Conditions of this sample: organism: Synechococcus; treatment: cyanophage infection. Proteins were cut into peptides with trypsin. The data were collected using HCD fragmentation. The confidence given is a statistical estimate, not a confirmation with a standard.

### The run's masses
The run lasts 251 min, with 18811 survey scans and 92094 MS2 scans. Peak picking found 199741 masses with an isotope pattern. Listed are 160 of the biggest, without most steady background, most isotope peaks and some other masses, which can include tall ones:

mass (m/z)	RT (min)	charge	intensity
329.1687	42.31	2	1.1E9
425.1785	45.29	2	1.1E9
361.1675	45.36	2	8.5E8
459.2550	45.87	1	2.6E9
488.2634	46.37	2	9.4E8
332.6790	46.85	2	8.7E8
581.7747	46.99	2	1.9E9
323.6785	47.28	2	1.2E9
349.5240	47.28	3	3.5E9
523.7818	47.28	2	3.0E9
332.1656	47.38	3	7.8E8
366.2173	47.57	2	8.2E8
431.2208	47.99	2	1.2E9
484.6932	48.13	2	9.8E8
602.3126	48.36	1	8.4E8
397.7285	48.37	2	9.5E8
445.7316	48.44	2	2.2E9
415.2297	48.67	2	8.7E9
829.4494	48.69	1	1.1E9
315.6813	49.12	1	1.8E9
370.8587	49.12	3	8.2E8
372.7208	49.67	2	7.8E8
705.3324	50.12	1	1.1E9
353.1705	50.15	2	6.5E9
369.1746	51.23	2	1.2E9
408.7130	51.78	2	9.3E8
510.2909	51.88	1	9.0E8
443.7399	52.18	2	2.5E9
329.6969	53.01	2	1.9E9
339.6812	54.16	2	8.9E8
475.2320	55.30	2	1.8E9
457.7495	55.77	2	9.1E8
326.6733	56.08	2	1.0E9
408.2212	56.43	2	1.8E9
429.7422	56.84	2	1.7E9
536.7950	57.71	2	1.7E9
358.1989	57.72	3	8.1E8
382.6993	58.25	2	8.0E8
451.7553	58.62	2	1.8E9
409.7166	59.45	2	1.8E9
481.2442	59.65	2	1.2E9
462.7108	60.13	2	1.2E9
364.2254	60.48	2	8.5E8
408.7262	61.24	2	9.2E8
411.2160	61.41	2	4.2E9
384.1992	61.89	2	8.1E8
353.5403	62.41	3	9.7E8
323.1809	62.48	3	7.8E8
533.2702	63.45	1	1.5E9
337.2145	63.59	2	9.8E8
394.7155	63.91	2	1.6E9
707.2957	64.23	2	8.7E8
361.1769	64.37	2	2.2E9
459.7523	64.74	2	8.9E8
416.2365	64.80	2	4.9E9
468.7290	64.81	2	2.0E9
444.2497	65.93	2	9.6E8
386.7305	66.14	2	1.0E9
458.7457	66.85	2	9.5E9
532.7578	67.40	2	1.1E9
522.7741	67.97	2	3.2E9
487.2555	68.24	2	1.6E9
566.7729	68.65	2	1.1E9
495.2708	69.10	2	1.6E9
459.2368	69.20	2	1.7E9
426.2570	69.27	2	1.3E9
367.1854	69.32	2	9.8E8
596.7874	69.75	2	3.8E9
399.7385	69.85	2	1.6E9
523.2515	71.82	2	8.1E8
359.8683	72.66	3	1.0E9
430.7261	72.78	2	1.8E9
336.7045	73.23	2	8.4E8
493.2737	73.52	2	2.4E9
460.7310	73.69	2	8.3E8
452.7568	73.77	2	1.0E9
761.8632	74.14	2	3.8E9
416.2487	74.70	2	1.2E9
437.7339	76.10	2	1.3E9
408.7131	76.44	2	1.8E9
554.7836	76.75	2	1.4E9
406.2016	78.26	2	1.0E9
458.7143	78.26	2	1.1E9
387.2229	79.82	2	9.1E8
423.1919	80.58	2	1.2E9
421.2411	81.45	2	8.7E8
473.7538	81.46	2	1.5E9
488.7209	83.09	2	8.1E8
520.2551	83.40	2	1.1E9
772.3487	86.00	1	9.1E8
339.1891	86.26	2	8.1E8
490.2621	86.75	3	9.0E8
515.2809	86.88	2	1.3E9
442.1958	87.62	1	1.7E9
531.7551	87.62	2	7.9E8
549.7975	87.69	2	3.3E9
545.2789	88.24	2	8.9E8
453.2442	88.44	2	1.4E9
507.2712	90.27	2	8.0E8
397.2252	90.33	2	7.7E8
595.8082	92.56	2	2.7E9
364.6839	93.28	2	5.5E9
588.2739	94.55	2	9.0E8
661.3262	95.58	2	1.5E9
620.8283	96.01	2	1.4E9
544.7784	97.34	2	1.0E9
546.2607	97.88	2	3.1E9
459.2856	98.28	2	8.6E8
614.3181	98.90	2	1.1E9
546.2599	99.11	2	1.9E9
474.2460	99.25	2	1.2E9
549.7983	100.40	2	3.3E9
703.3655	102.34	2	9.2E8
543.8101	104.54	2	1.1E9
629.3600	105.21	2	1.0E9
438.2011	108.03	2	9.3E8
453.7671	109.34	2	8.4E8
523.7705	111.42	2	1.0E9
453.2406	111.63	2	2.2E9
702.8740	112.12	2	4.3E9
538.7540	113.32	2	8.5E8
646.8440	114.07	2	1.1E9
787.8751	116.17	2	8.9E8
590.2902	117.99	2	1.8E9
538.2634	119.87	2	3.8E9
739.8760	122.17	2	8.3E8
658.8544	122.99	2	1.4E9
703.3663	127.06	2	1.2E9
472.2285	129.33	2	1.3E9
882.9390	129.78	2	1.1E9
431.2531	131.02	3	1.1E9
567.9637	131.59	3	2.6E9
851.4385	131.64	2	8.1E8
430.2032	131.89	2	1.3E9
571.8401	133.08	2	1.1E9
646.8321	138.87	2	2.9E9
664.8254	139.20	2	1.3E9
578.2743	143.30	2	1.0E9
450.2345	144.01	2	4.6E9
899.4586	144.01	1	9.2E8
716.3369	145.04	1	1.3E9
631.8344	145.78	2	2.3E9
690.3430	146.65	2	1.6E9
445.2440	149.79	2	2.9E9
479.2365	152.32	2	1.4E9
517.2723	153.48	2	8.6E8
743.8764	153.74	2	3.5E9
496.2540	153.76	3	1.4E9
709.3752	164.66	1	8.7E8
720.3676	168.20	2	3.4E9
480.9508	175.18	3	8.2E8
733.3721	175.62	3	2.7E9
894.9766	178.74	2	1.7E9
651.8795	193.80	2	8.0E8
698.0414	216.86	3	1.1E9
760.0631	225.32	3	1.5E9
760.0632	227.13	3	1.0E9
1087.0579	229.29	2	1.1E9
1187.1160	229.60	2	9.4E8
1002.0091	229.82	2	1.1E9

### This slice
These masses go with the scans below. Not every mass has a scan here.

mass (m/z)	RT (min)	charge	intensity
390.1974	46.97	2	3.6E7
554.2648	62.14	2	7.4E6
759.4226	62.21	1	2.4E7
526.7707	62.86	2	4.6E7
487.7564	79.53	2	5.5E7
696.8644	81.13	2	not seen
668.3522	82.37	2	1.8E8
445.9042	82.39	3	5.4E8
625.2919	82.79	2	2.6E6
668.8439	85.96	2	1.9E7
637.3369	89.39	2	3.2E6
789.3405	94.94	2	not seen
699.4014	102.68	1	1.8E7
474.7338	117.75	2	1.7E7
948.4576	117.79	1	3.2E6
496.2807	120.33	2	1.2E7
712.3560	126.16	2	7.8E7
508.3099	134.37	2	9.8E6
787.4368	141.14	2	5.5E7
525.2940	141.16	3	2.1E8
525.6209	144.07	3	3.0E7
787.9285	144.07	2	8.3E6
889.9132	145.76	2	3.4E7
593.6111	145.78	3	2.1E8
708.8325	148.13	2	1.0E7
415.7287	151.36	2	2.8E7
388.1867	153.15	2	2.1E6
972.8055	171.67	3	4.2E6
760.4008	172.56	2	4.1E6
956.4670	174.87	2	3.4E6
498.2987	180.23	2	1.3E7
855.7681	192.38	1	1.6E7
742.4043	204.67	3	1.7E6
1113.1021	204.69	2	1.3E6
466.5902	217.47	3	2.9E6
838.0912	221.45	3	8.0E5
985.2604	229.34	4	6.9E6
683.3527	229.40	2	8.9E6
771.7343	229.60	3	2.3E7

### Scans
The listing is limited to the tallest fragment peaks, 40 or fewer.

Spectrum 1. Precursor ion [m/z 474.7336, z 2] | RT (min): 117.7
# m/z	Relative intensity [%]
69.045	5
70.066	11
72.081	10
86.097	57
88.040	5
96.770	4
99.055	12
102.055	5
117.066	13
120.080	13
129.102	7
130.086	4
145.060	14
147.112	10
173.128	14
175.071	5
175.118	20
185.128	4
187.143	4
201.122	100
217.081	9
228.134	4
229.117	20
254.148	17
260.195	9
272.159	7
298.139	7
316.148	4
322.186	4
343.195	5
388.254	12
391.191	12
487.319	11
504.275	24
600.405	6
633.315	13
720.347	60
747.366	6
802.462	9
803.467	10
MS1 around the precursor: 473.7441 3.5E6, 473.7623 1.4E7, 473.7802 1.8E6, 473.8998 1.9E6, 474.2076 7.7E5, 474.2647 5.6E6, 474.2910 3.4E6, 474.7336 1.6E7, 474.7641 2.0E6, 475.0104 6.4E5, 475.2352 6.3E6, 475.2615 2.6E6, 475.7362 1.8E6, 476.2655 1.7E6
Leading candidate: DLSELTDR
Posterior probability: 0.98
Also possible: nothing close
Annotation: y1 (175.118) | y3 (391.191) | y4 (504.275) | y5 (633.315) | y6 (720.347) | b2 (229.117) | b3 (316.148) | b3-H2O (298.139) | a1 (88.040) | a2 (201.122) | int(SE) (217.081) | immonium L/I (86.097) | immonium E (102.055)

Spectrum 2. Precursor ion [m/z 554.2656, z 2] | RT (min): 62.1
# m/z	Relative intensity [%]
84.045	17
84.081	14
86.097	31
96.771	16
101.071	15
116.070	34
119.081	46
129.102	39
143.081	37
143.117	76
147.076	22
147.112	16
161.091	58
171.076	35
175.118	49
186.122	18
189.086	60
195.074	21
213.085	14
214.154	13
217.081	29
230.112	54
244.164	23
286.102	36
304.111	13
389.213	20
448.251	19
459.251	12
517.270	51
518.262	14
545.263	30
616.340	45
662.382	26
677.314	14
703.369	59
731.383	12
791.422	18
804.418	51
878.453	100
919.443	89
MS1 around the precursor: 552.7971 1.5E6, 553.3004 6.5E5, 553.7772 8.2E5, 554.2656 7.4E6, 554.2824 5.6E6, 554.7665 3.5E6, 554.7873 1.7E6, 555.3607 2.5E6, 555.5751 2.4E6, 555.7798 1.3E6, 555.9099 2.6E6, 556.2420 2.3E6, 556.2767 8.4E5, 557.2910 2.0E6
Leading candidate: STDTSVQVDR
Posterior probability: 0.99
Also possible: nothing close
Annotation: y1 (175.118) | y3 (389.213) | y4 (517.270) | y5 (616.340) | y6 (703.369) | y7 (804.418) | y8 (919.443) | b2 (189.086) | b3 (304.111) | b2-H2O (171.076) | b3-H2O (286.102) | a2 (161.091) | parent-H2O^2+ (545.263) | int(TD) (217.081) | immonium Q-NH3 (84.045) | immonium Q (101.071)

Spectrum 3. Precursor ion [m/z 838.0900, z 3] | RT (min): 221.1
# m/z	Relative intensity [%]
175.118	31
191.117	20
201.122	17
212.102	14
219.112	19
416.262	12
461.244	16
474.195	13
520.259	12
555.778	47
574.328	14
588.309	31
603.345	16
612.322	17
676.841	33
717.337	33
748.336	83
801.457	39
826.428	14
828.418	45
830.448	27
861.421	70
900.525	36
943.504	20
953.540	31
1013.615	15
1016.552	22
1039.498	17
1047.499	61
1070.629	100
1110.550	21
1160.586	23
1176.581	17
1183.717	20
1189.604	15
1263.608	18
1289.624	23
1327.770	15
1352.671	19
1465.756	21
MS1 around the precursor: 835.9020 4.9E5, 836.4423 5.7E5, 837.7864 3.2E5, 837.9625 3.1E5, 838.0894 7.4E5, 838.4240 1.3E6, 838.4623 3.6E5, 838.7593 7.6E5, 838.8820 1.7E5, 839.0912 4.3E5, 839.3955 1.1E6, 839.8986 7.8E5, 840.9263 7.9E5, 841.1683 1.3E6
Leading candidate: IRQDISDPNALELWLC[+57.0215]GDQIR
Posterior probability: 0.99
Also possible: nothing close
Annotation: y1 (175.118) | y3 (416.262) | y5 (588.309) | y6 (748.336) | y7 (861.421) | y8 (1047.499) | y9 (1160.586) | y10 (1289.624) | b7 (828.418) | b9^2+ (520.259) | b10 (1110.550) | b10^2+ (555.778) | b11^2+ (612.322) | b12 (1352.671) | b12^2+ (676.841) | b13 (1465.756) | b14^2+ (826.428) | b3-NH3^2+ (191.117) | int(IS) (201.122) | int(PN) (212.102)

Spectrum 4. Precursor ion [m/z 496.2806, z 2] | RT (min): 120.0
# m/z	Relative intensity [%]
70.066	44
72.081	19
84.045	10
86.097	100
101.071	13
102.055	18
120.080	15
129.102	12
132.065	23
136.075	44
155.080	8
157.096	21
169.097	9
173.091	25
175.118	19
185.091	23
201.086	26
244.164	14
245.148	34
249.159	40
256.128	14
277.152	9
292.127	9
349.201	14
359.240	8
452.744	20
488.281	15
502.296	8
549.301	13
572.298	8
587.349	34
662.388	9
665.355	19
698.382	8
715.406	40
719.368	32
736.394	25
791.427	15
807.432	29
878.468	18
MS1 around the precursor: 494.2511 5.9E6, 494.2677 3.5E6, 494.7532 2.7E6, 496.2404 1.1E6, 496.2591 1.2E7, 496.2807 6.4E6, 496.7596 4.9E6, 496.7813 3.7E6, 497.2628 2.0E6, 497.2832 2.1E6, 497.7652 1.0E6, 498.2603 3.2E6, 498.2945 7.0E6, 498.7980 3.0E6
Leading candidate: IYQVEALR
Posterior probability: 0.99
Also possible: nothing close
Annotation: y1 (175.118) | y3 (359.240) | y4 (488.281) | y5 (587.349) | y6 (715.406) | y7 (878.468) | b2 (277.152) | y6-NH3 (698.382) | y6-H2O^2+ (349.201) | a2 (249.159) | int(EA-CO) (173.091) | int(EA) (201.086) | int(YQ) (292.127) | immonium V (72.081) | immonium E-H2O (84.045) | immonium L/I (86.097) | immonium Q (101.071) | immonium E (102.055) | immonium Y (136.075)

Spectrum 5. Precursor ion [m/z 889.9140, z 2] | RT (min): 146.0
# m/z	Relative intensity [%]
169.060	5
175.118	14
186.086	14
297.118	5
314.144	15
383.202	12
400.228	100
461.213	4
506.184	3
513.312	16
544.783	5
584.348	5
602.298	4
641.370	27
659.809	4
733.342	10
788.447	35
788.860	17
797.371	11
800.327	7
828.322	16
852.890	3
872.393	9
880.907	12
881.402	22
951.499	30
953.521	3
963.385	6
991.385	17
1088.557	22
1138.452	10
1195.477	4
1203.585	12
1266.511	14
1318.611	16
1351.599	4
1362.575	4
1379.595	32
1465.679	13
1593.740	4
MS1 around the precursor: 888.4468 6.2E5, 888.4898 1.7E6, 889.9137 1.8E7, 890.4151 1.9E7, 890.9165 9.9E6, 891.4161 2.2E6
Leading candidate: GQQFDDHYFGAIPQR
Posterior probability: 0.99
Also possible: nothing close
Annotation: y1 (175.118) | y3 (400.228) | y4 (513.312) | y5 (584.348) | y6 (641.370) | y8 (951.499) | y9 (1088.557) | y9^2+ (544.783) | y10 (1203.585) | y10^2+ (602.298) | y11 (1318.611) | y11^2+ (659.809) | y12 (1465.679) | y12^2+ (733.342) | y13 (1593.740) | y13^2+ (797.371) | b2 (186.086) | b3 (314.144) | b4 (461.213) | b7 (828.322) | b8 (991.385) | b9 (1138.452) | b10 (1195.477) | b11 (1266.511) | b12 (1379.595) | y3-NH3 (383.202) | y13-NH3^2+ (788.860) | y14-NH3^2+ (852.890) | b2-NH3 (169.060) | b3-NH3 (297.118) | b12-NH3 (1362.575) | a7 (800.327) | a8 (963.385) | a12 (1351.599) | parent-H2O^2+ (880.907) | parent-NH3^2+ (881.402) | int(QFDD) (506.184)

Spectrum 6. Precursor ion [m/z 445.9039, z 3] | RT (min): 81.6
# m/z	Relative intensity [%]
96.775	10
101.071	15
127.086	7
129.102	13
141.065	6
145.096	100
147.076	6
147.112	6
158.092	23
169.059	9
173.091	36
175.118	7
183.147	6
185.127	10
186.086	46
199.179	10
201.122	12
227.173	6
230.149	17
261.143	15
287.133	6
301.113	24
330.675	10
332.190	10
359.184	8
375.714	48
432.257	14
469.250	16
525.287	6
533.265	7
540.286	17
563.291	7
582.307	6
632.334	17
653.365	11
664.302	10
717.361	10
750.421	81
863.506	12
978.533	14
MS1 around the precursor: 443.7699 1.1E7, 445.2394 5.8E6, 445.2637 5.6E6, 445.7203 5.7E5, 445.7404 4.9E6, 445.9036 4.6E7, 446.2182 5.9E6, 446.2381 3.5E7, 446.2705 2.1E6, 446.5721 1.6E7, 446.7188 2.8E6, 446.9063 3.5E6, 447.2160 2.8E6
Leading candidate: TANADLPLAHGQK
Posterior probability: 0.99
Also possible: nothing close
Annotation: y1 (147.112) | y3 (332.190) | y4 (469.250) | y5 (540.286) | y6 (653.365) | y7 (750.421) | y7^2+ (375.714) | y8 (863.506) | y8^2+ (432.257) | y9 (978.533) | y10^2+ (525.287) | y11^2+ (582.307) | b2 (173.091) | b3 (287.133) | y1-H2O (129.102) | a2 (145.096) | int(AN-CO) (158.092) | int(LA) (185.127) | int(AN) (186.086) | int(NAD) (301.113) | immonium Q (101.071)

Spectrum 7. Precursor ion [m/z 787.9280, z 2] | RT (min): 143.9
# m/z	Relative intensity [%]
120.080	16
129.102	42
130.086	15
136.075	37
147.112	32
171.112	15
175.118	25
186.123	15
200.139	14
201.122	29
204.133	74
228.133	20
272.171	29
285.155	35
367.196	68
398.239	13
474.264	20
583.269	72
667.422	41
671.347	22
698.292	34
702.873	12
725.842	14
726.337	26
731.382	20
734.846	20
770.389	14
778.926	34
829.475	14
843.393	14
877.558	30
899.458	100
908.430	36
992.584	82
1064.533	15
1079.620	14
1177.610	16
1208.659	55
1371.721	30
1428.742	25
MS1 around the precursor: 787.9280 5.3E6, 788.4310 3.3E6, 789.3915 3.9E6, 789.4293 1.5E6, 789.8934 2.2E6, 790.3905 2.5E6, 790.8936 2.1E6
Leading candidate: LGNLLRPLN[+0.9840]SEYGK
Posterior probability: 0.99
Also possible: nothing close
Annotation: y1 (147.112) | y2 (204.133) | y3 (367.196) | y5 (583.269) | y6 (698.292) | y8 (908.430) | y9 (1064.533) | y10 (1177.610) | y12^2+ (702.873) | y13^2+ (731.382) | b2 (171.112) | b3 (285.155) | b4 (398.239) | b6 (667.422) | b8 (877.558) | b9 (992.584) | b10 (1079.620) | b11 (1208.659) | b12 (1371.721) | b13 (1428.742) | y1-H2O (129.102) | y1-NH3 (130.086) | y2-H2O (186.123) | parent-H2O^2+ (778.926) | int(NL-CO) (200.139) | int(NL) (228.133) | immonium Y (136.075)

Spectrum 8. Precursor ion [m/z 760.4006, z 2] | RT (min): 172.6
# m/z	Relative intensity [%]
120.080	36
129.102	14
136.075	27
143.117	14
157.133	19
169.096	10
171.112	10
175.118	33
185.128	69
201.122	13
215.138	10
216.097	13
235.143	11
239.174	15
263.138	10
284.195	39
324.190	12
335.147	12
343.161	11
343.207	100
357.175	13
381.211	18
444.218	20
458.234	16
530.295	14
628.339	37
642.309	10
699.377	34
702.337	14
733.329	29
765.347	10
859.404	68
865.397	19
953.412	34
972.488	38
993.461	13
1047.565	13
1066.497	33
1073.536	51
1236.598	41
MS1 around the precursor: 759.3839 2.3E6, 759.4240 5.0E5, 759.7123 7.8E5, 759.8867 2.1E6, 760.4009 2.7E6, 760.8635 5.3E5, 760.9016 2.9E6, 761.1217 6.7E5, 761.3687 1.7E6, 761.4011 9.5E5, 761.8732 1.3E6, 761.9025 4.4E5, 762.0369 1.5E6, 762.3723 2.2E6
Leading candidate: LAVYTLC[+57.0215]AGLDPAR
Posterior probability: 0.99
Also possible: nothing close
Annotation: y1 (175.118) | y3 (343.207) | y4 (458.234) | y6 (628.339) | y7 (699.377) | y8 (859.404) | y9 (972.488) | y10 (1073.536) | y11 (1236.598) | b2 (185.128) | b3 (284.195) | b5-H2O (530.295) | a2 (157.133) | int(AV-CO) (143.117) | int(PA) (169.096) | int(AV) (171.112) | int(TL) (215.138) | int(VY-CO) (235.143) | int(VY) (263.138) | int(AGLD) (357.175) | immonium Y (136.075)

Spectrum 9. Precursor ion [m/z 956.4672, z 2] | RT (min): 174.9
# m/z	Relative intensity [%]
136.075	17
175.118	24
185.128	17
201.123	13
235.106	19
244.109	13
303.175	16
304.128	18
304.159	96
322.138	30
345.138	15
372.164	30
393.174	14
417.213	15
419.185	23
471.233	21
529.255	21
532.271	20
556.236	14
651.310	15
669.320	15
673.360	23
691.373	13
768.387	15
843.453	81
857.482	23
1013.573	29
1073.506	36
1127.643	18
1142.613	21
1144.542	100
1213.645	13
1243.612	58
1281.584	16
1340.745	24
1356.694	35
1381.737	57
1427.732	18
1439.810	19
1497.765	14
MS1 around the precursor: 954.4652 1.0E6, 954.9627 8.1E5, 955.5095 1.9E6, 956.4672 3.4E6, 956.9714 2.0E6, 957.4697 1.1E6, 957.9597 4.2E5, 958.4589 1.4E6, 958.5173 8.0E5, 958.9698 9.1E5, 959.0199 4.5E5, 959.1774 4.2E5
Leading candidate: unknown

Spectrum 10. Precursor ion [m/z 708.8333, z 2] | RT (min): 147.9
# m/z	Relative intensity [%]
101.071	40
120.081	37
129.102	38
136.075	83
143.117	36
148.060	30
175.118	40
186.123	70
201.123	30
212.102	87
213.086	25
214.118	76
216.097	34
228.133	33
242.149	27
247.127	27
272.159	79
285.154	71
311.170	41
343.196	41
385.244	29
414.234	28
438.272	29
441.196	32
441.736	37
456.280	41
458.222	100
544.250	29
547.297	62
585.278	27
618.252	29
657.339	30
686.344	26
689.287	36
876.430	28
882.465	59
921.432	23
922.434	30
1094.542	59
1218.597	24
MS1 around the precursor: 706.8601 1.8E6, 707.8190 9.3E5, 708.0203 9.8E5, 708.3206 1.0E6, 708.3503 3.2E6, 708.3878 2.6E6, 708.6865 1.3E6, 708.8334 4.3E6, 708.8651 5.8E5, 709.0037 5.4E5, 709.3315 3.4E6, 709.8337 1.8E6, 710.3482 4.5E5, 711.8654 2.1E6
Leading candidate: NVAMQIAAC[+57.0215]PNVE
Posterior probability: 0.99
Also possible: nothing close
Annotation: y1 (148.060) | y2 (247.127) | y4 (458.222) | y5 (618.252) | y6 (689.287) | b2 (214.118) | b3 (285.154) | b5 (544.250) | b6 (657.339) | y4-NH3 (441.196) | a2 (186.123) | int(PNV) (311.170) | immonium Q (101.071)

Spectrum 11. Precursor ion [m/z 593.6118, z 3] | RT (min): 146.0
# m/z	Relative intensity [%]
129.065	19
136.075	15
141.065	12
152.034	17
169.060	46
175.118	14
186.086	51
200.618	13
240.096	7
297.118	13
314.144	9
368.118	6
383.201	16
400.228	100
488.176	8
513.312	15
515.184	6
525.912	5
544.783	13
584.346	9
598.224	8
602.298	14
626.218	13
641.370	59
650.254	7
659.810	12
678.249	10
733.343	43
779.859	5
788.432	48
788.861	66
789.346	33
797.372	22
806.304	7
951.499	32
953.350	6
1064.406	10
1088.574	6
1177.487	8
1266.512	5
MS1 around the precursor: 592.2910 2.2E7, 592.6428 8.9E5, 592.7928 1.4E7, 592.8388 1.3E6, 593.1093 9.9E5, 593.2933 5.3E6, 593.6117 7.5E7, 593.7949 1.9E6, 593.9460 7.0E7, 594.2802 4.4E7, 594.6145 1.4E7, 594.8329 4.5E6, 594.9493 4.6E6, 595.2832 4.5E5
The same neutral mass as scan 5, at another charge and at about the same time. The peaks in common include that scan's y5, y6, y8, y9^2+, y10^2+, y11^2+, y12^2+ and y13^2+.
Leading candidate: GQQFDDHYFGAIPQR
Posterior probability: 0.99
Also possible: nothing close
Annotation: y1 (175.118) | y3 (400.228) | y3^2+ (200.618) | y4 (513.312) | y5 (584.346) | y6 (641.370) | y7 (788.432) | y8 (951.499) | y9^2+ (544.783) | y10^2+ (602.298) | y11^2+ (659.810) | y12^2+ (733.343) | y13^2+ (797.372) | b2 (186.086) | b3 (314.144) | b11 (1266.512) | y3-NH3 (383.201) | y13-NH3^2+ (788.861) | b2-NH3 (169.060) | b3-NH3 (297.118) | int(GA) (129.065) | int(DDH) (368.118) | int(FDDH) (515.184) | immonium Y (136.075)

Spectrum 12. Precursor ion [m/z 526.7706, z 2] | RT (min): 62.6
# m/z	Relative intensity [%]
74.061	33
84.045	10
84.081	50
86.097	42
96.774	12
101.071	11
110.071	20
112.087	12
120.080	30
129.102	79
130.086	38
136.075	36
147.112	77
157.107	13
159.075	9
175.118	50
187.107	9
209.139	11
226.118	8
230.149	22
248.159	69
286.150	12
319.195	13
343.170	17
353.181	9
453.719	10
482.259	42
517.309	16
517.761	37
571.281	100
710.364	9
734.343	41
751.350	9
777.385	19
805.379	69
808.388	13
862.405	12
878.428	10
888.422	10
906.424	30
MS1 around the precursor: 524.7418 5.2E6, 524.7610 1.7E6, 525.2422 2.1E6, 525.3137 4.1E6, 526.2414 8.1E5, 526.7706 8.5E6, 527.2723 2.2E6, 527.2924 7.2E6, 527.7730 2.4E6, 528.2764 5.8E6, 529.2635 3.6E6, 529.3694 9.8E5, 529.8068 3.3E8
Leading candidate: RADIDYATK
Posterior probability: 0.99
Also possible: nothing close
Annotation: y1 (147.112) | y2 (248.159) | y3 (319.195) | y4 (482.259) | y6 (710.364) | b3 (343.170) | b5 (571.281) | b6 (734.343) | b7 (805.379) | b8 (906.424) | b8^2+ (453.719) | y1-H2O (129.102) | y1-NH3 (130.086) | y2-H2O (230.149) | y8-H2O (878.428) | b8-H2O (888.422) | a7 (777.385) | parent-H2O^2+ (517.761) | immonium T (74.061) | immonium K-NH3 (84.081) | immonium L/I (86.097) | immonium R-NH3 (112.087) | immonium Y (136.075)

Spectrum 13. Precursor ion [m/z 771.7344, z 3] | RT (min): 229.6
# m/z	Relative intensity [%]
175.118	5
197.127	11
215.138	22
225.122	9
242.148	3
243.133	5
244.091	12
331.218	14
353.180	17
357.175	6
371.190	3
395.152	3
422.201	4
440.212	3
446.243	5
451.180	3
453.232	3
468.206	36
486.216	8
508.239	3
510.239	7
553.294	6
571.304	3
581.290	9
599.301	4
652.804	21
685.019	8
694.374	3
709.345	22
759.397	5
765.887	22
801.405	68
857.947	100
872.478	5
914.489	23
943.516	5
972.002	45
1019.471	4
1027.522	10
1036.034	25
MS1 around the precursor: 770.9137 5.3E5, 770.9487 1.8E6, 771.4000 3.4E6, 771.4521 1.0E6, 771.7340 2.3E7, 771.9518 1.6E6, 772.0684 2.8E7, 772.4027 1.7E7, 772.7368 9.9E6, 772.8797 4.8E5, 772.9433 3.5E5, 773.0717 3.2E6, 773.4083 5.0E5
Leading candidate: ELQDIIAILGLDELSEDDRR
Posterior probability: 0.99
Also possible: nothing close
Annotation: y1 (175.118) | y2 (331.218) | y3 (446.243) | y8 (1019.471) | y8^2+ (510.239) | y11^2+ (652.804) | y12^2+ (709.345) | y13^2+ (765.887) | y14^2+ (801.405) | y15^2+ (857.947) | y16^2+ (914.489) | y17^2+ (972.002) | y18^2+ (1036.034) | b2 (243.133) | b3 (371.190) | b4 (486.216) | b5 (599.301) | y18-NH3^2+ (1027.522) | b2-H2O (225.122) | b3-H2O (353.180) | b4-H2O (468.206) | b5-H2O (581.290) | b6-H2O (694.374) | a2 (215.138) | a5 (571.304) | int(LQ) (242.148) | int(QD) (244.091) | int(LQD) (357.175)

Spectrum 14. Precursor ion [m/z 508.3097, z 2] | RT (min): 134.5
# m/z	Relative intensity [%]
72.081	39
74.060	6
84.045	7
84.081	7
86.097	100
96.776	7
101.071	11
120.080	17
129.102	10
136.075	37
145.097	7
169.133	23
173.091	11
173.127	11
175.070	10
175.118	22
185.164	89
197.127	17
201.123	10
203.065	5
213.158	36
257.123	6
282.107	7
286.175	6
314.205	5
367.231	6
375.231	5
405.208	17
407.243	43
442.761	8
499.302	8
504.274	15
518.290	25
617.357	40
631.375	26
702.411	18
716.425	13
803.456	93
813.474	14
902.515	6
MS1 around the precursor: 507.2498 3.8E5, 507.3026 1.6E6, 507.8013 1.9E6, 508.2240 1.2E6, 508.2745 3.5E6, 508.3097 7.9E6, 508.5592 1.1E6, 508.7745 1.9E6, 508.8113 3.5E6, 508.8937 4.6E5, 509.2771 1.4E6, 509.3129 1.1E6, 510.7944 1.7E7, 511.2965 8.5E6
Leading candidate: LVTALITER
Posterior probability: 0.50
Also possible: LVTAIITER (0.50)
Annotation for the first candidate: y1 (175.118) | y3 (405.208) | y4 (518.290) | y5 (631.375) | y6 (702.411) | y7 (803.456) | b2 (213.158) | b3 (314.205) | y8-H2O^2+ (442.761) | b4-H2O (367.231) | a2 (185.164) | parent-H2O^2+ (499.302) | int(TA-CO) (145.097) | int(TA) (173.091) | int(VT-CO) (173.127) | int(VT) (201.123) | int(TAL) (286.175) | immonium V (72.081) | immonium T (74.060) | immonium E-H2O (84.045) | immonium L/I (86.097)

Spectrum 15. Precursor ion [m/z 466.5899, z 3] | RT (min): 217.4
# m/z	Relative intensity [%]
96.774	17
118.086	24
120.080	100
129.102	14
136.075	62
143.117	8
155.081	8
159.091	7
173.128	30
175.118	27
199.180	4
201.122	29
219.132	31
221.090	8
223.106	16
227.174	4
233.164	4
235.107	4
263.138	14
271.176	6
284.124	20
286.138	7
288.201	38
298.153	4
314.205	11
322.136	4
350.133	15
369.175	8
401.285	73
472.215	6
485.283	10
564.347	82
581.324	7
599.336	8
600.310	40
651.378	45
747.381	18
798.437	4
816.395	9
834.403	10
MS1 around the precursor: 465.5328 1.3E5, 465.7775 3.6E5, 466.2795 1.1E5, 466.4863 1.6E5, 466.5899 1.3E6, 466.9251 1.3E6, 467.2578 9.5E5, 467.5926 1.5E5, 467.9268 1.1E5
Leading candidate: KWGIDFSYLLR
Posterior probability: 0.99
Also possible: nothing close
Annotation: y1 (175.118) | y2 (288.201) | y3 (401.285) | y4 (564.347) | y5 (651.378) | b4 (485.283) | b5 (600.310) | b6 (747.381) | b7 (834.403) | y2-NH3 (271.176) | b2-NH3 (298.153) | b7-H2O (816.395) | int(LL-CO) (199.180) | int(LL) (227.174) | int(FS) (235.107) | int(GID) (286.138) | int(DFS) (350.133) | int(WGID) (472.215) | immonium F (120.080) | immonium Y (136.075) | immonium W (159.091)

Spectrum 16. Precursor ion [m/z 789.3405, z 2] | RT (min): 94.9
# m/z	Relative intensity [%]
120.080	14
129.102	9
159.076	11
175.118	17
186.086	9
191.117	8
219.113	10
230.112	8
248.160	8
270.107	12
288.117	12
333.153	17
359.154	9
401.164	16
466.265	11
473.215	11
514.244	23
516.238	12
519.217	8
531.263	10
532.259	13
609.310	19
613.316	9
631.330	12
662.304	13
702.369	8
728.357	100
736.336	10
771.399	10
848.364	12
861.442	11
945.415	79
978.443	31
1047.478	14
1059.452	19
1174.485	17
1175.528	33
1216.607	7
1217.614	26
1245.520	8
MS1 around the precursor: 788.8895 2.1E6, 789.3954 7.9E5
Leading candidate: AFNADNPGEMNQNR
Posterior probability: 0.99
Also possible: nothing close
Annotation: y1 (175.118) | y4 (531.263) | y5 (662.304) | y7 (848.364) | y8 (945.415) | y8^2+ (473.215) | y9 (1059.452) | y10 (1174.485) | y11 (1245.520) | b2 (219.113) | b3 (333.153) | b5 (519.217) | y4-NH3 (514.244) | a2 (191.117) | immonium F (120.080)

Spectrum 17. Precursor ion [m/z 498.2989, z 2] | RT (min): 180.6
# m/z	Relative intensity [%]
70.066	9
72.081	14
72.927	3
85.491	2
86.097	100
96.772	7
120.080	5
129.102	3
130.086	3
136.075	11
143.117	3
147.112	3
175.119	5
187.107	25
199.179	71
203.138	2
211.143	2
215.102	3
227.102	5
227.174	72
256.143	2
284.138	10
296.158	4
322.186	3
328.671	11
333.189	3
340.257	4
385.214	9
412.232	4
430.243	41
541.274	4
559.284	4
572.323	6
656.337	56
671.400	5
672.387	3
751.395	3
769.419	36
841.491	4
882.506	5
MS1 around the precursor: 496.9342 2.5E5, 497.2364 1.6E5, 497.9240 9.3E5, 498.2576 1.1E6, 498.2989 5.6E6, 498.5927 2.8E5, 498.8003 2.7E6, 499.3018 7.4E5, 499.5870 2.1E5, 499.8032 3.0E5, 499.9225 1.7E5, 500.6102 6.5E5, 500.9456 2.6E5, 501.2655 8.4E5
Leading candidate: LLLPEPWK
Posterior probability: 0.99
Also possible: nothing close
Annotation: y1 (147.112) | y2 (333.189) | y3 (430.243) | y4 (559.284) | y5 (656.337) | y5^2+ (328.671) | y6 (769.419) | y6^2+ (385.214) | y7 (882.506) | b2 (227.174) | b3 (340.257) | y1-H2O (129.102) | y1-NH3 (130.086) | y3-H2O (412.232) | y4-H2O (541.274) | a2 (199.179) | int(LP) (211.143) | int(PE) (227.102) | int(PW-CO) (256.143) | int(PW) (284.138) | immonium P (70.066) | immonium L/I (86.097)

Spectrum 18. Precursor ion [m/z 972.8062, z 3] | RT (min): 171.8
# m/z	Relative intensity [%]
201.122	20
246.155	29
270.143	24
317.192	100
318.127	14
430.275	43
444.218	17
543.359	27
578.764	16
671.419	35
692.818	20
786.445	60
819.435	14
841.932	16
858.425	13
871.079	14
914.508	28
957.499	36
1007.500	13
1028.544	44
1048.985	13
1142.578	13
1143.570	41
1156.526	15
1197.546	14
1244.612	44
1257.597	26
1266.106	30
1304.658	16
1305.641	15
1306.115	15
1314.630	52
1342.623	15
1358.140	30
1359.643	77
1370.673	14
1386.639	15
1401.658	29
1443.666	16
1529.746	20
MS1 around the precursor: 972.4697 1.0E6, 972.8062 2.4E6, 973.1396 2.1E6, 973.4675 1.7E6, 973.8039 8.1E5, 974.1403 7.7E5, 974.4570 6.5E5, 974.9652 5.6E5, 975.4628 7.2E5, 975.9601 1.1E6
Leading candidate: no peptide assigned

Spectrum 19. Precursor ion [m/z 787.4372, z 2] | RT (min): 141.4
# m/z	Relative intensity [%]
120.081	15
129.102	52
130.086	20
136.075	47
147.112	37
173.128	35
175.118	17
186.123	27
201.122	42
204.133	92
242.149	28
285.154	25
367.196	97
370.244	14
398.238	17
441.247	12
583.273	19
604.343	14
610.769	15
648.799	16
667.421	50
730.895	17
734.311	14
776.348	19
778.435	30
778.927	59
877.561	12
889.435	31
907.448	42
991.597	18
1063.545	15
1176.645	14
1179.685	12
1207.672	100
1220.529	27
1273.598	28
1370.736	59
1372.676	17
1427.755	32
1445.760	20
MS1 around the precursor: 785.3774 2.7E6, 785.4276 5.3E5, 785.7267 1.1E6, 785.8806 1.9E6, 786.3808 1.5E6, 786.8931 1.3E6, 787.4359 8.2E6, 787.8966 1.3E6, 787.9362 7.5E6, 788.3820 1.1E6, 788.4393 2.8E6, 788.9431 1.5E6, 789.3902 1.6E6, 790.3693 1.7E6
Against scan 7, this peptide measures about 0.98 Da lighter. The peaks in common include that scan's b3, b4, b6, b8, y1, y2, y3 and y5. Shifted by that mass: scan 7's b9 to 991.597, b11 to 1207.672, b12 to 1370.736, b13 to 1427.755, y8 to 907.448.
Leading candidate: LGNLLRPLNSEYGK
Posterior probability: 0.99
Also possible: nothing close
Annotation: y1 (147.112) | y2 (204.133) | y3 (367.196) | y5 (583.273) | y8 (907.448) | y9 (1063.545) | y13^2+ (730.895) | b3 (285.154) | b4 (398.238) | b6 (667.421) | b8 (877.561) | b9 (991.597) | b11 (1207.672) | b11^2+ (604.343) | b12 (1370.736) | b13 (1427.755) | y1-H2O (129.102) | y1-NH3 (130.086) | y2-H2O (186.123) | y8-H2O (889.435) | a4 (370.244) | a11 (1179.685) | parent-H2O^2+ (778.435) | parent-NH3^2+ (778.927) | immonium Y (136.075)

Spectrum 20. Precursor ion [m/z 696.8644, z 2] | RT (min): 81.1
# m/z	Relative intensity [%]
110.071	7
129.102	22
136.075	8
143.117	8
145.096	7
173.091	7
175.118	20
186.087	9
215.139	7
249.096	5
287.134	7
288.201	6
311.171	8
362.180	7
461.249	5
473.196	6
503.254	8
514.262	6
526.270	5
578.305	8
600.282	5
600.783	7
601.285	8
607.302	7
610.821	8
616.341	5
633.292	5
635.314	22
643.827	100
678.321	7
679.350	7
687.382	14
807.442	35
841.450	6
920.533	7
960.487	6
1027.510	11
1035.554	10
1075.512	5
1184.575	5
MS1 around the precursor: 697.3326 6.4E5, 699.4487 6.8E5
Against scan 6, the neutral mass is about 57.02 Da heavier. Recurring here: that scan's b2 and b3. Moved by the same mass, divided by the ion's charge: scan 6's y4 to 526.270, y7 to 807.442, y8 to 920.533, y9 to 1035.554, y11^2+ to 610.821.
Leading candidate: TANADLPLAH[+57.0215]GQK
Posterior probability: 0.70
Also possible: nothing close
Annotation: y4 (526.270) | y7 (807.442) | y8 (920.533) | y9 (1035.554) | y11^2+ (610.821) | b2 (173.091) | b3 (287.134) | b5 (473.196) | y1-H2O (129.102) | a2 (145.096) | immonium H (110.071)

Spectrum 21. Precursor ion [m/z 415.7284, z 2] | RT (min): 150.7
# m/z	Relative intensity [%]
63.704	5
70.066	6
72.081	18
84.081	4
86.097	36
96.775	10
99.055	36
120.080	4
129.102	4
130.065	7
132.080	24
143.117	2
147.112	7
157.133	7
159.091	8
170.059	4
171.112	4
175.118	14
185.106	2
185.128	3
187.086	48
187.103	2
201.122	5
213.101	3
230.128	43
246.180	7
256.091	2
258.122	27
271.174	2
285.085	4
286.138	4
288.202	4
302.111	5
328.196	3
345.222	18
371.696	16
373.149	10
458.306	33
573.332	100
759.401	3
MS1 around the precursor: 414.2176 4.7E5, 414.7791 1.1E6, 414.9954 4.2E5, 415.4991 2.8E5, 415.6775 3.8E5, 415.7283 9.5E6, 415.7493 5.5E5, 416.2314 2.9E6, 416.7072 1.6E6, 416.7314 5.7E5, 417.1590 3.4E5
Leading candidate: AWDLGIR
Posterior probability: 0.99
Also possible: nothing close
Annotation: y1 (175.118) | y2 (288.202) | y3 (345.222) | y4 (458.306) | y5 (573.332) | b2 (258.122) | b3 (373.149) | y2-NH3 (271.174) | y3-NH3 (328.196) | y6-NH3^2+ (371.696) | a2 (230.128) | int(LG-CO) (143.117) | int(LG) (171.112) | int(DLG) (286.138) | int(WD) (302.111) | immonium L/I (86.097) | immonium W (159.091)

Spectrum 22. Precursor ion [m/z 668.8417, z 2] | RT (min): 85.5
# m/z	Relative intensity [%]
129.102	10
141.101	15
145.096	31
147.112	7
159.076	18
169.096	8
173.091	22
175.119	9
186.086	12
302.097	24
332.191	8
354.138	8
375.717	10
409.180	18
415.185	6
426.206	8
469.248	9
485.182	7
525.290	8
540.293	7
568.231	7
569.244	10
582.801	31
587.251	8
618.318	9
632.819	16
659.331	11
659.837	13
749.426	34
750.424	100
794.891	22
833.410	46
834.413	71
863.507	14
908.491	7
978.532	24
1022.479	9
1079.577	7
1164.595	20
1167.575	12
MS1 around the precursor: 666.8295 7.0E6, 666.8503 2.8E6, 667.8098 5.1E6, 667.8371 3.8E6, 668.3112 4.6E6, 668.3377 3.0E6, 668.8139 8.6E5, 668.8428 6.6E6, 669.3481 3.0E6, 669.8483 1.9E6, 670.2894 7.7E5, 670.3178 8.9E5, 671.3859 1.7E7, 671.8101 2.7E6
Against scan 6, the neutral mass is about 0.98 Da heavier. Shared peaks include that scan's y1, y3, y4, y7, y7^2+, y8, y9 and y10^2+. Moved by the same mass, divided by the ion's charge: scan 6's y11^2+ to 582.801.
Leading candidate: TAN[+0.9840]ADLPLAHGQK
Posterior probability: 0.99
Also possible: nothing close
Annotation: y1 (147.112) | y3 (332.191) | y4 (469.248) | y7 (750.424) | y7^2+ (375.717) | y8 (863.507) | y9 (978.532) | y10^2+ (525.290) | y11 (1164.595) | y11^2+ (582.801) | y12^2+ (618.318) | b2 (173.091) | y1-H2O (129.102) | a2 (145.096) | parent-H2O^2+ (659.837) | int(GQ) (186.086) | int(N[+0.9840]AD) (302.097)

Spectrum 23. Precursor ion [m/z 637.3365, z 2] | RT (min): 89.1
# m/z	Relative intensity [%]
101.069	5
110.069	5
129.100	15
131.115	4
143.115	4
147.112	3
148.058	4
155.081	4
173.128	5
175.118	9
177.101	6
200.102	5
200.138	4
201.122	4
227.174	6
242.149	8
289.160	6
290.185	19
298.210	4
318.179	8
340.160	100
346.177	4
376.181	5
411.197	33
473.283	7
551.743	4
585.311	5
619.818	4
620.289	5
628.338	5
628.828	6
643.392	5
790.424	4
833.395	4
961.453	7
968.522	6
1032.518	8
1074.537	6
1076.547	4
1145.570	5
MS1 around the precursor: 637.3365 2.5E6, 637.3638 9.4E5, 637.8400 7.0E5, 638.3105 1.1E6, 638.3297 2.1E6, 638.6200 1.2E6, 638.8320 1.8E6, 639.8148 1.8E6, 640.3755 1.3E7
Leading candidate: LQNQM[+15.9949]AVALGGR
Posterior probability: 0.99
Also possible: nothing close
Annotation: y1 (175.118) | y3 (289.160) | y5 (473.283) | y7 (643.392) | y8 (790.424) | y10 (1032.518) | b2 (242.149) | y10-CH4SO (968.522) | parent-H2O^2+ (628.338) | parent-NH3^2+ (628.828) | immonium Q (101.069)

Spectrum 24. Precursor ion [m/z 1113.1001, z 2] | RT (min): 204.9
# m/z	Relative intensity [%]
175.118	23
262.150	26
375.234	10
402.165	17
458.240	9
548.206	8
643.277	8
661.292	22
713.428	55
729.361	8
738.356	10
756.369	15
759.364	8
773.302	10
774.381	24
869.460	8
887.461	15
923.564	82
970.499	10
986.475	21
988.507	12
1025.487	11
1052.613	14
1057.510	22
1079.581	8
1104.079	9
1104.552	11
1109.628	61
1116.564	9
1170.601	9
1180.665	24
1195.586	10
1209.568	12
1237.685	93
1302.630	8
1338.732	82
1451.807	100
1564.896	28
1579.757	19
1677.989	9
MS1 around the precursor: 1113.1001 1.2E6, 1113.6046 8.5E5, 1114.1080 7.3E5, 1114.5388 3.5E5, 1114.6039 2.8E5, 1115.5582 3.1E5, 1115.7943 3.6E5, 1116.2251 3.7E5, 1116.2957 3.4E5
Leading candidate: ASTQC[+57.0215]LILTGAGEPLPQLISR
Posterior probability: 0.99
Also possible: nothing close
Annotation: y1 (175.118) | y2 (262.150) | y3 (375.234) | y6 (713.428) | y8 (923.564) | y9 (1052.613) | y10 (1109.628) | y11 (1180.665) | y12 (1237.685) | y13 (1338.732) | y14 (1451.807) | y15 (1564.896) | y16 (1677.989) | b5 (548.206) | b6 (661.292) | b7 (774.381) | b8 (887.461) | b9 (988.507) | b11 (1116.564) | b13 (1302.630) | b6-H2O (643.277) | b7-H2O (756.369) | b8-H2O (869.460) | b9-H2O (970.499) | parent-H2O^2+ (1104.079)

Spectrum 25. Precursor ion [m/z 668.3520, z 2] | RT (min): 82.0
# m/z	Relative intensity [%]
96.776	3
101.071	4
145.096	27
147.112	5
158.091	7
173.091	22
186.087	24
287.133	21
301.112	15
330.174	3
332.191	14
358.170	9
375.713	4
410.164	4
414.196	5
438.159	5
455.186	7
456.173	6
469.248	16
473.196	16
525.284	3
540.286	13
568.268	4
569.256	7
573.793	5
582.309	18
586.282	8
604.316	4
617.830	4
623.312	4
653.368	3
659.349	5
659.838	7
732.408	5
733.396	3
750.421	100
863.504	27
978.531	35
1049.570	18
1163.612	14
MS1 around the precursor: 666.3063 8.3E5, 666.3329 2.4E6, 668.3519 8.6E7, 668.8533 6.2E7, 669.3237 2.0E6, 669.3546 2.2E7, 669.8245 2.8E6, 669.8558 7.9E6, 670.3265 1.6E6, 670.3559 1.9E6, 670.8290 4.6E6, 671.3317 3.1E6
Same neutral mass as scan 6, at another charge and at about the same time. Shared peaks include scan 6's y5, y6, y7, y7^2+, y8, y9, y10^2+ and y11^2+.
Leading candidate: TANADLPLAHGQK
Posterior probability: 0.99
Also possible: nothing close
Annotation: y1 (147.112) | y3 (332.191) | y4 (469.248) | y5 (540.286) | y6 (653.368) | y7 (750.421) | y7^2+ (375.713) | y8 (863.504) | y9 (978.531) | y10 (1049.570) | y10^2+ (525.284) | y11 (1163.612) | y11^2+ (582.309) | y12^2+ (617.830) | b2 (173.091) | b3 (287.133) | b4 (358.170) | b5 (473.196) | b6 (586.282) | y7-NH3 (733.396) | y11-NH3^2+ (573.793) | b5-H2O (455.186) | b5-NH3 (456.173) | b6-H2O (568.268) | b6-NH3 (569.256) | a2 (145.096) | a4 (330.174) | parent-H2O^2+ (659.349) | parent-NH3^2+ (659.838) | int(AN-CO) (158.091) | int(AN) (186.087) | int(NAD) (301.112) | int(NADL) (414.196) | int(PLAHGQ) (604.316) | immonium Q (101.071)

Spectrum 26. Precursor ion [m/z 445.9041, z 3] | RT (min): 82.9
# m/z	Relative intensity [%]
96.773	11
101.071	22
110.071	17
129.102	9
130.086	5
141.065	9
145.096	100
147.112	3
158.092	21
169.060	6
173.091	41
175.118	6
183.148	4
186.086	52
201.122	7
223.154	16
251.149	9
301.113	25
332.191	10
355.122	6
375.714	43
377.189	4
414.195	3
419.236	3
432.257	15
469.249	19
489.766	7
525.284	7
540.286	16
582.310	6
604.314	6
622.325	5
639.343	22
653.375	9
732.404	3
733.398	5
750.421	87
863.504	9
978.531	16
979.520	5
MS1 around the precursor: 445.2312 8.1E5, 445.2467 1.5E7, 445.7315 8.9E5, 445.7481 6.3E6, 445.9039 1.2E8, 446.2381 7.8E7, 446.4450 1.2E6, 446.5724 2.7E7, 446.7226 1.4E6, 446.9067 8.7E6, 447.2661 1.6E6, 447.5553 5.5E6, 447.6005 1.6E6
The same precursor as scan 6. Recurring here: that scan's y6, y7, y7^2+, y8, y8^2+, y9, y10^2+ and y11^2+.
Leading candidate: TANADLPLAHGQK
Posterior probability: 0.99
Also possible: nothing close
Annotation: y1 (147.112) | y3 (332.191) | y4 (469.249) | y5 (540.286) | y6 (653.375) | y7 (750.421) | y7^2+ (375.714) | y8 (863.504) | y8^2+ (432.257) | y9 (978.531) | y9^2+ (489.766) | y10^2+ (525.284) | y11^2+ (582.310) | b2 (173.091) | y1-H2O (129.102) | y1-NH3 (130.086) | y7-NH3 (733.398) | a2 (145.096) | int(AN-CO) (158.092) | int(AN) (186.086) | int(NAD) (301.113) | int(NADL) (414.195) | int(PLAH) (419.236) | int(PLAHGQ) (604.314) | immonium Q (101.071) | immonium H (110.071)

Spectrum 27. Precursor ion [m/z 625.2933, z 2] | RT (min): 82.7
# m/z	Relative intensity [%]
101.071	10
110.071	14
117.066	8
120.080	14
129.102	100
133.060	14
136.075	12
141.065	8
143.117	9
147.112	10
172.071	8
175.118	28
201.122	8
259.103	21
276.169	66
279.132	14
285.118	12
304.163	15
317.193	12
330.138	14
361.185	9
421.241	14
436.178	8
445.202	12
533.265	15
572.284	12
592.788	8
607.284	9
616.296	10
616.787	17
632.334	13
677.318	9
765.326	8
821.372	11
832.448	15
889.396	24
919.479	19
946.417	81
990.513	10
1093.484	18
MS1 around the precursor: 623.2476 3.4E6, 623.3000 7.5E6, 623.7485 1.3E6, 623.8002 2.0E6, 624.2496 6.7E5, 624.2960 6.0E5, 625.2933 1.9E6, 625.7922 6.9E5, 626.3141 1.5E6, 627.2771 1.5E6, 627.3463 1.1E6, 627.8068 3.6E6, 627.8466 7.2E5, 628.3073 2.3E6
Leading candidate: [+57.0215]-VFGPDETASNR
Posterior probability: 0.80
Also possible: nothing close
Annotation: y1 (175.118) | y6 (677.318) | y8 (889.396) | y8^2+ (445.202) | y9 (946.417) | y10 (1093.484) | b2 (304.163) | b3 (361.185) | a1 (129.102) | a2 (276.169) | immonium F (120.080)

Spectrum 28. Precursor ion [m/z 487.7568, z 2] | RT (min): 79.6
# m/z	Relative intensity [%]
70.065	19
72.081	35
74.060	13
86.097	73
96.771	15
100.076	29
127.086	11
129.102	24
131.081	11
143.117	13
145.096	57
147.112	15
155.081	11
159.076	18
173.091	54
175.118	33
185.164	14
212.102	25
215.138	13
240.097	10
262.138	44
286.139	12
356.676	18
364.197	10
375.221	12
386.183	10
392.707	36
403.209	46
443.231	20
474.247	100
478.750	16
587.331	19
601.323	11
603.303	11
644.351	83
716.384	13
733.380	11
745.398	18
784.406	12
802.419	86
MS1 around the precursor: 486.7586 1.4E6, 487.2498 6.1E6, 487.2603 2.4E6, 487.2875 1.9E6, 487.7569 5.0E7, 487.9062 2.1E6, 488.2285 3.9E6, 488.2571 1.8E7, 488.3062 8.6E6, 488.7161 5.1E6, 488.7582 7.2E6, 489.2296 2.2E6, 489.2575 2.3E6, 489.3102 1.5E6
Leading candidate: ATGTGIAPMR
Posterior probability: 0.99
Also possible: nothing close
Annotation: y1 (175.118) | y3 (403.209) | y4 (474.247) | y5 (587.331) | y6 (644.351) | y7 (745.398) | y8 (802.419) | b2 (173.091) | y3-NH3 (386.183) | y7-H2O^2+ (364.197) | y8-H2O (784.406) | y8-H2O^2+ (392.707) | y9-H2O^2+ (443.231) | b2-H2O (155.081) | b3-H2O (212.102) | a2 (145.096) | parent-H2O^2+ (478.750) | int(TG-CO) (131.081) | int(TG) (159.076) | immonium P (70.065) | immonium T (74.060) | immonium L/I (86.097)

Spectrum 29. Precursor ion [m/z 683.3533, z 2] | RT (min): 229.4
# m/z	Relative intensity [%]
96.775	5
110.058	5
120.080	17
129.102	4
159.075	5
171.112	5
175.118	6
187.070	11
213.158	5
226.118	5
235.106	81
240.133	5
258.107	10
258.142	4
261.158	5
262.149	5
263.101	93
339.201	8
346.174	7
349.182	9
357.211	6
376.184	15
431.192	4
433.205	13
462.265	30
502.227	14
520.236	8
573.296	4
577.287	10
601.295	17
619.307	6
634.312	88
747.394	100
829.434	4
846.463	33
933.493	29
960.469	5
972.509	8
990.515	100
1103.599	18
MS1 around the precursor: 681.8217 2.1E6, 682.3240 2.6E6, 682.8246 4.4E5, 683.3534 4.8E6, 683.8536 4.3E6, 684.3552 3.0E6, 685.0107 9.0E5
Leading candidate: DFLGSVIGDLSSR
Posterior probability: 0.99
Also possible: nothing close
Annotation: y1 (175.118) | y2 (262.149) | y3 (349.182) | y4 (462.265) | y5 (577.287) | y6 (634.312) | y7 (747.394) | y8 (846.463) | y9 (933.493) | y10 (990.515) | y11 (1103.599) | b2 (263.101) | b3 (376.184) | b4 (433.205) | b5 (520.236) | b6 (619.307) | y8-NH3 (829.434) | y10-H2O (972.509) | b5-H2O (502.227) | b6-H2O (601.295) | a2 (235.106) | int(LG) (171.112) | int(VI) (213.158) | int(LGS-H2O) (240.133) | int(LGS) (258.142) | int(FL) (261.158) | int(LGSV) (357.211) | immonium F (120.080)

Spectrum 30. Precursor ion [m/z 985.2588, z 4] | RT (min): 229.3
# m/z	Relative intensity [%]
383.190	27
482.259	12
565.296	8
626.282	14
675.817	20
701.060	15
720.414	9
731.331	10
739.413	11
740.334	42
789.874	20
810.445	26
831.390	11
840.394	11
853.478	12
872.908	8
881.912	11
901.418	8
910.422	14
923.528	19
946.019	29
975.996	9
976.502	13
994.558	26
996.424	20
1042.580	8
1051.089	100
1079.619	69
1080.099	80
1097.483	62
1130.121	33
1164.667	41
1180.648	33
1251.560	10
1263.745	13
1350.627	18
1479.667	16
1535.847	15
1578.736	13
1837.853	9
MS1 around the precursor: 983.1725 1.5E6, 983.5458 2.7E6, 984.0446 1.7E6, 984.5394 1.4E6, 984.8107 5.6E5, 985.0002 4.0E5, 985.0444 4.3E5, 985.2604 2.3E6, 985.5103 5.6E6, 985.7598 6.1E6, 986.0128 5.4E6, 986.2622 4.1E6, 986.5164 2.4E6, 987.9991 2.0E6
Leading candidate: TPGHPETFETPGVEVTTGPLGQGISNAVGLAIAEAHLAAK
Posterior probability: 0.90
Also possible: nothing close
Annotation: y7 (739.413) | y8 (810.445) | y9 (923.528) | y10 (994.558) | y12 (1164.667) | y13 (1263.745) | y16 (1535.847) | y18^2+ (853.478) | y20^2+ (946.019) | y22^2+ (1051.089) | y22^3+ (701.060) | y24^2+ (1130.121) | y25^2+ (1180.648) | b10 (1097.483) | b12 (1251.560) | b12^2+ (626.282) | b13 (1350.627) | b13^2+ (675.817) | b14 (1479.667) | b14^2+ (740.334) | b15 (1578.736) | b15^2+ (789.874) | b16^2+ (840.394) | b18 (1837.853) | y22-NH3^2+ (1042.580) | b14-H2O^2+ (731.331) | b16-H2O^2+ (831.390) | b17-H2O^2+ (881.912) | b18-H2O^2+ (910.422) | int(PGVE) (383.190) | int(PGVEV) (482.259)

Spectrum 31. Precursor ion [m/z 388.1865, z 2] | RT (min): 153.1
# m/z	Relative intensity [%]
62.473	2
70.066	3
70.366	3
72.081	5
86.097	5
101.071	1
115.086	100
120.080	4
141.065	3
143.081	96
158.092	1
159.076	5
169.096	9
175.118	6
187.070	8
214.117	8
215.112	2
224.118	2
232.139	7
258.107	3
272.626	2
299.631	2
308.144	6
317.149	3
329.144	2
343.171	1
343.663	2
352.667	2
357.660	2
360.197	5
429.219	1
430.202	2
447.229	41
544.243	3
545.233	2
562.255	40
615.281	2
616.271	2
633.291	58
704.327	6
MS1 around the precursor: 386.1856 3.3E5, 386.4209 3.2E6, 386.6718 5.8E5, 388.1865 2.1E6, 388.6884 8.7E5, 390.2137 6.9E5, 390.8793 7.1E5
Leading candidate: AAADSQGR
Posterior probability: 0.99
Also possible: nothing close
Annotation: y1 (175.118) | y2 (232.139) | y3 (360.197) | y4 (447.229) | y4^2+ (224.118) | y5 (562.255) | y6 (633.291) | y6^2+ (317.149) | y7 (704.327) | y7^2+ (352.667) | b2 (143.081) | b3 (214.117) | b4 (329.144) | y1-NH3 (158.092) | y2-NH3 (215.112) | y3-NH3 (343.171) | y4-H2O (429.219) | y4-NH3 (430.202) | y5-NH3 (545.233) | y5-H2O^2+ (272.626) | y6-H2O (615.281) | y6-NH3 (616.271) | y6-H2O^2+ (308.144) | y7-H2O^2+ (343.663) | a2 (115.086) | int(AD-CO) (159.076) | int(AD) (187.070) | int(AAD) (258.107) | immonium Q (101.071)

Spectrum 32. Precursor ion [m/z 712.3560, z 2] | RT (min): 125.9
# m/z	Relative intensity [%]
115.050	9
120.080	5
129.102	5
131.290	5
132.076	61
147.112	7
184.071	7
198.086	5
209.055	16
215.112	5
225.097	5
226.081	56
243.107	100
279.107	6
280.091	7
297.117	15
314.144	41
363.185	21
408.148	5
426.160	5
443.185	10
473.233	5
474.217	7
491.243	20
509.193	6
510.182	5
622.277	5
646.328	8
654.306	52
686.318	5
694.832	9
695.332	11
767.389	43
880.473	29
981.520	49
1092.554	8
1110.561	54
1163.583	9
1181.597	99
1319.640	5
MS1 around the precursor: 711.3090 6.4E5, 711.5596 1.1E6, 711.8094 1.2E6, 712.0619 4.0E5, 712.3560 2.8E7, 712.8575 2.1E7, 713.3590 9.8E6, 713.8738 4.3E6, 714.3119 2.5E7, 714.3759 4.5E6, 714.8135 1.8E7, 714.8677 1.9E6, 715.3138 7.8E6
Leading candidate: NQAETLIYQSEK
Posterior probability: 0.99
Also possible: nothing close
Annotation: y1 (147.112) | y3 (363.185) | y4 (491.243) | y5 (654.306) | y6 (767.389) | y7 (880.473) | y8 (981.520) | y9 (1110.561) | y10 (1181.597) | b2 (243.107) | b3 (314.144) | b4 (443.185) | y1-H2O (129.102) | y4-H2O (473.233) | y4-NH3 (474.217) | y9-H2O (1092.554) | y10-H2O (1163.583) | y11-H2O^2+ (646.328) | b2-H2O (225.097) | b2-NH3 (226.081) | b3-NH3 (297.117) | b4-NH3 (426.160) | a2 (215.112)

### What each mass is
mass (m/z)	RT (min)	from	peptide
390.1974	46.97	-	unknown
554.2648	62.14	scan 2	STDTSVQVDR
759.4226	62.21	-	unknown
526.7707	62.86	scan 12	RADIDYATK
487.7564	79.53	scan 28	ATGTGIAPMR
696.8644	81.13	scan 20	TANADLPLAH[+57.0215]GQK (uncertain)
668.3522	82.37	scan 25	TANADLPLAHGQK
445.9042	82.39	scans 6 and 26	TANADLPLAHGQK
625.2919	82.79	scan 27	[+57.0215]-VFGPDETASNR (uncertain)
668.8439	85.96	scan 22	TAN[+0.9840]ADLPLAHGQK
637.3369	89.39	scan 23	LQNQM[+15.9949]AVALGGR
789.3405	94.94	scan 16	AFNADNPGEMNQNR
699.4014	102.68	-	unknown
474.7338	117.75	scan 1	DLSELTDR
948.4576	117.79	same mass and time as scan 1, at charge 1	DLSELTDR
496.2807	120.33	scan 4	IYQVEALR
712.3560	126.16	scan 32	NQAETLIYQSEK
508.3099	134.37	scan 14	LVTALITER (I or L uncertain)
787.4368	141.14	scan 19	LGNLLRPLNSEYGK
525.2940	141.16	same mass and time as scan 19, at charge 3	LGNLLRPLNSEYGK
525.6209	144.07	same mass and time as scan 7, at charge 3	LGNLLRPLN[+0.9840]SEYGK
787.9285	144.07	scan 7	LGNLLRPLN[+0.9840]SEYGK
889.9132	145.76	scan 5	GQQFDDHYFGAIPQR
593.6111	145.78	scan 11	GQQFDDHYFGAIPQR
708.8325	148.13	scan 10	NVAMQIAAC[+57.0215]PNVE
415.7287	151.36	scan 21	AWDLGIR
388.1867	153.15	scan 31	AAADSQGR
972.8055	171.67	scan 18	unknown
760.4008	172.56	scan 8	LAVYTLC[+57.0215]AGLDPAR
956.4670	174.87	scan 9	unknown
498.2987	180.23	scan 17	LLLPEPWK
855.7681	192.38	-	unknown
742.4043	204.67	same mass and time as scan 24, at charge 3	ASTQC[+57.0215]LILTGAGEPLPQLISR
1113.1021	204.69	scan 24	ASTQC[+57.0215]LILTGAGEPLPQLISR
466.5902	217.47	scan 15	KWGIDFSYLLR
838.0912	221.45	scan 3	IRQDISDPNALELWLC[+57.0215]GDQIR
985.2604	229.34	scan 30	TPGHPETFETPGVEVTTGPLGQGISNAVGLAIAEAHLAAK
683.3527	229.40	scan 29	DFLGSVIGDLSSR
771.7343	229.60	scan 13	ELQDIIAILGLDELSEDDRR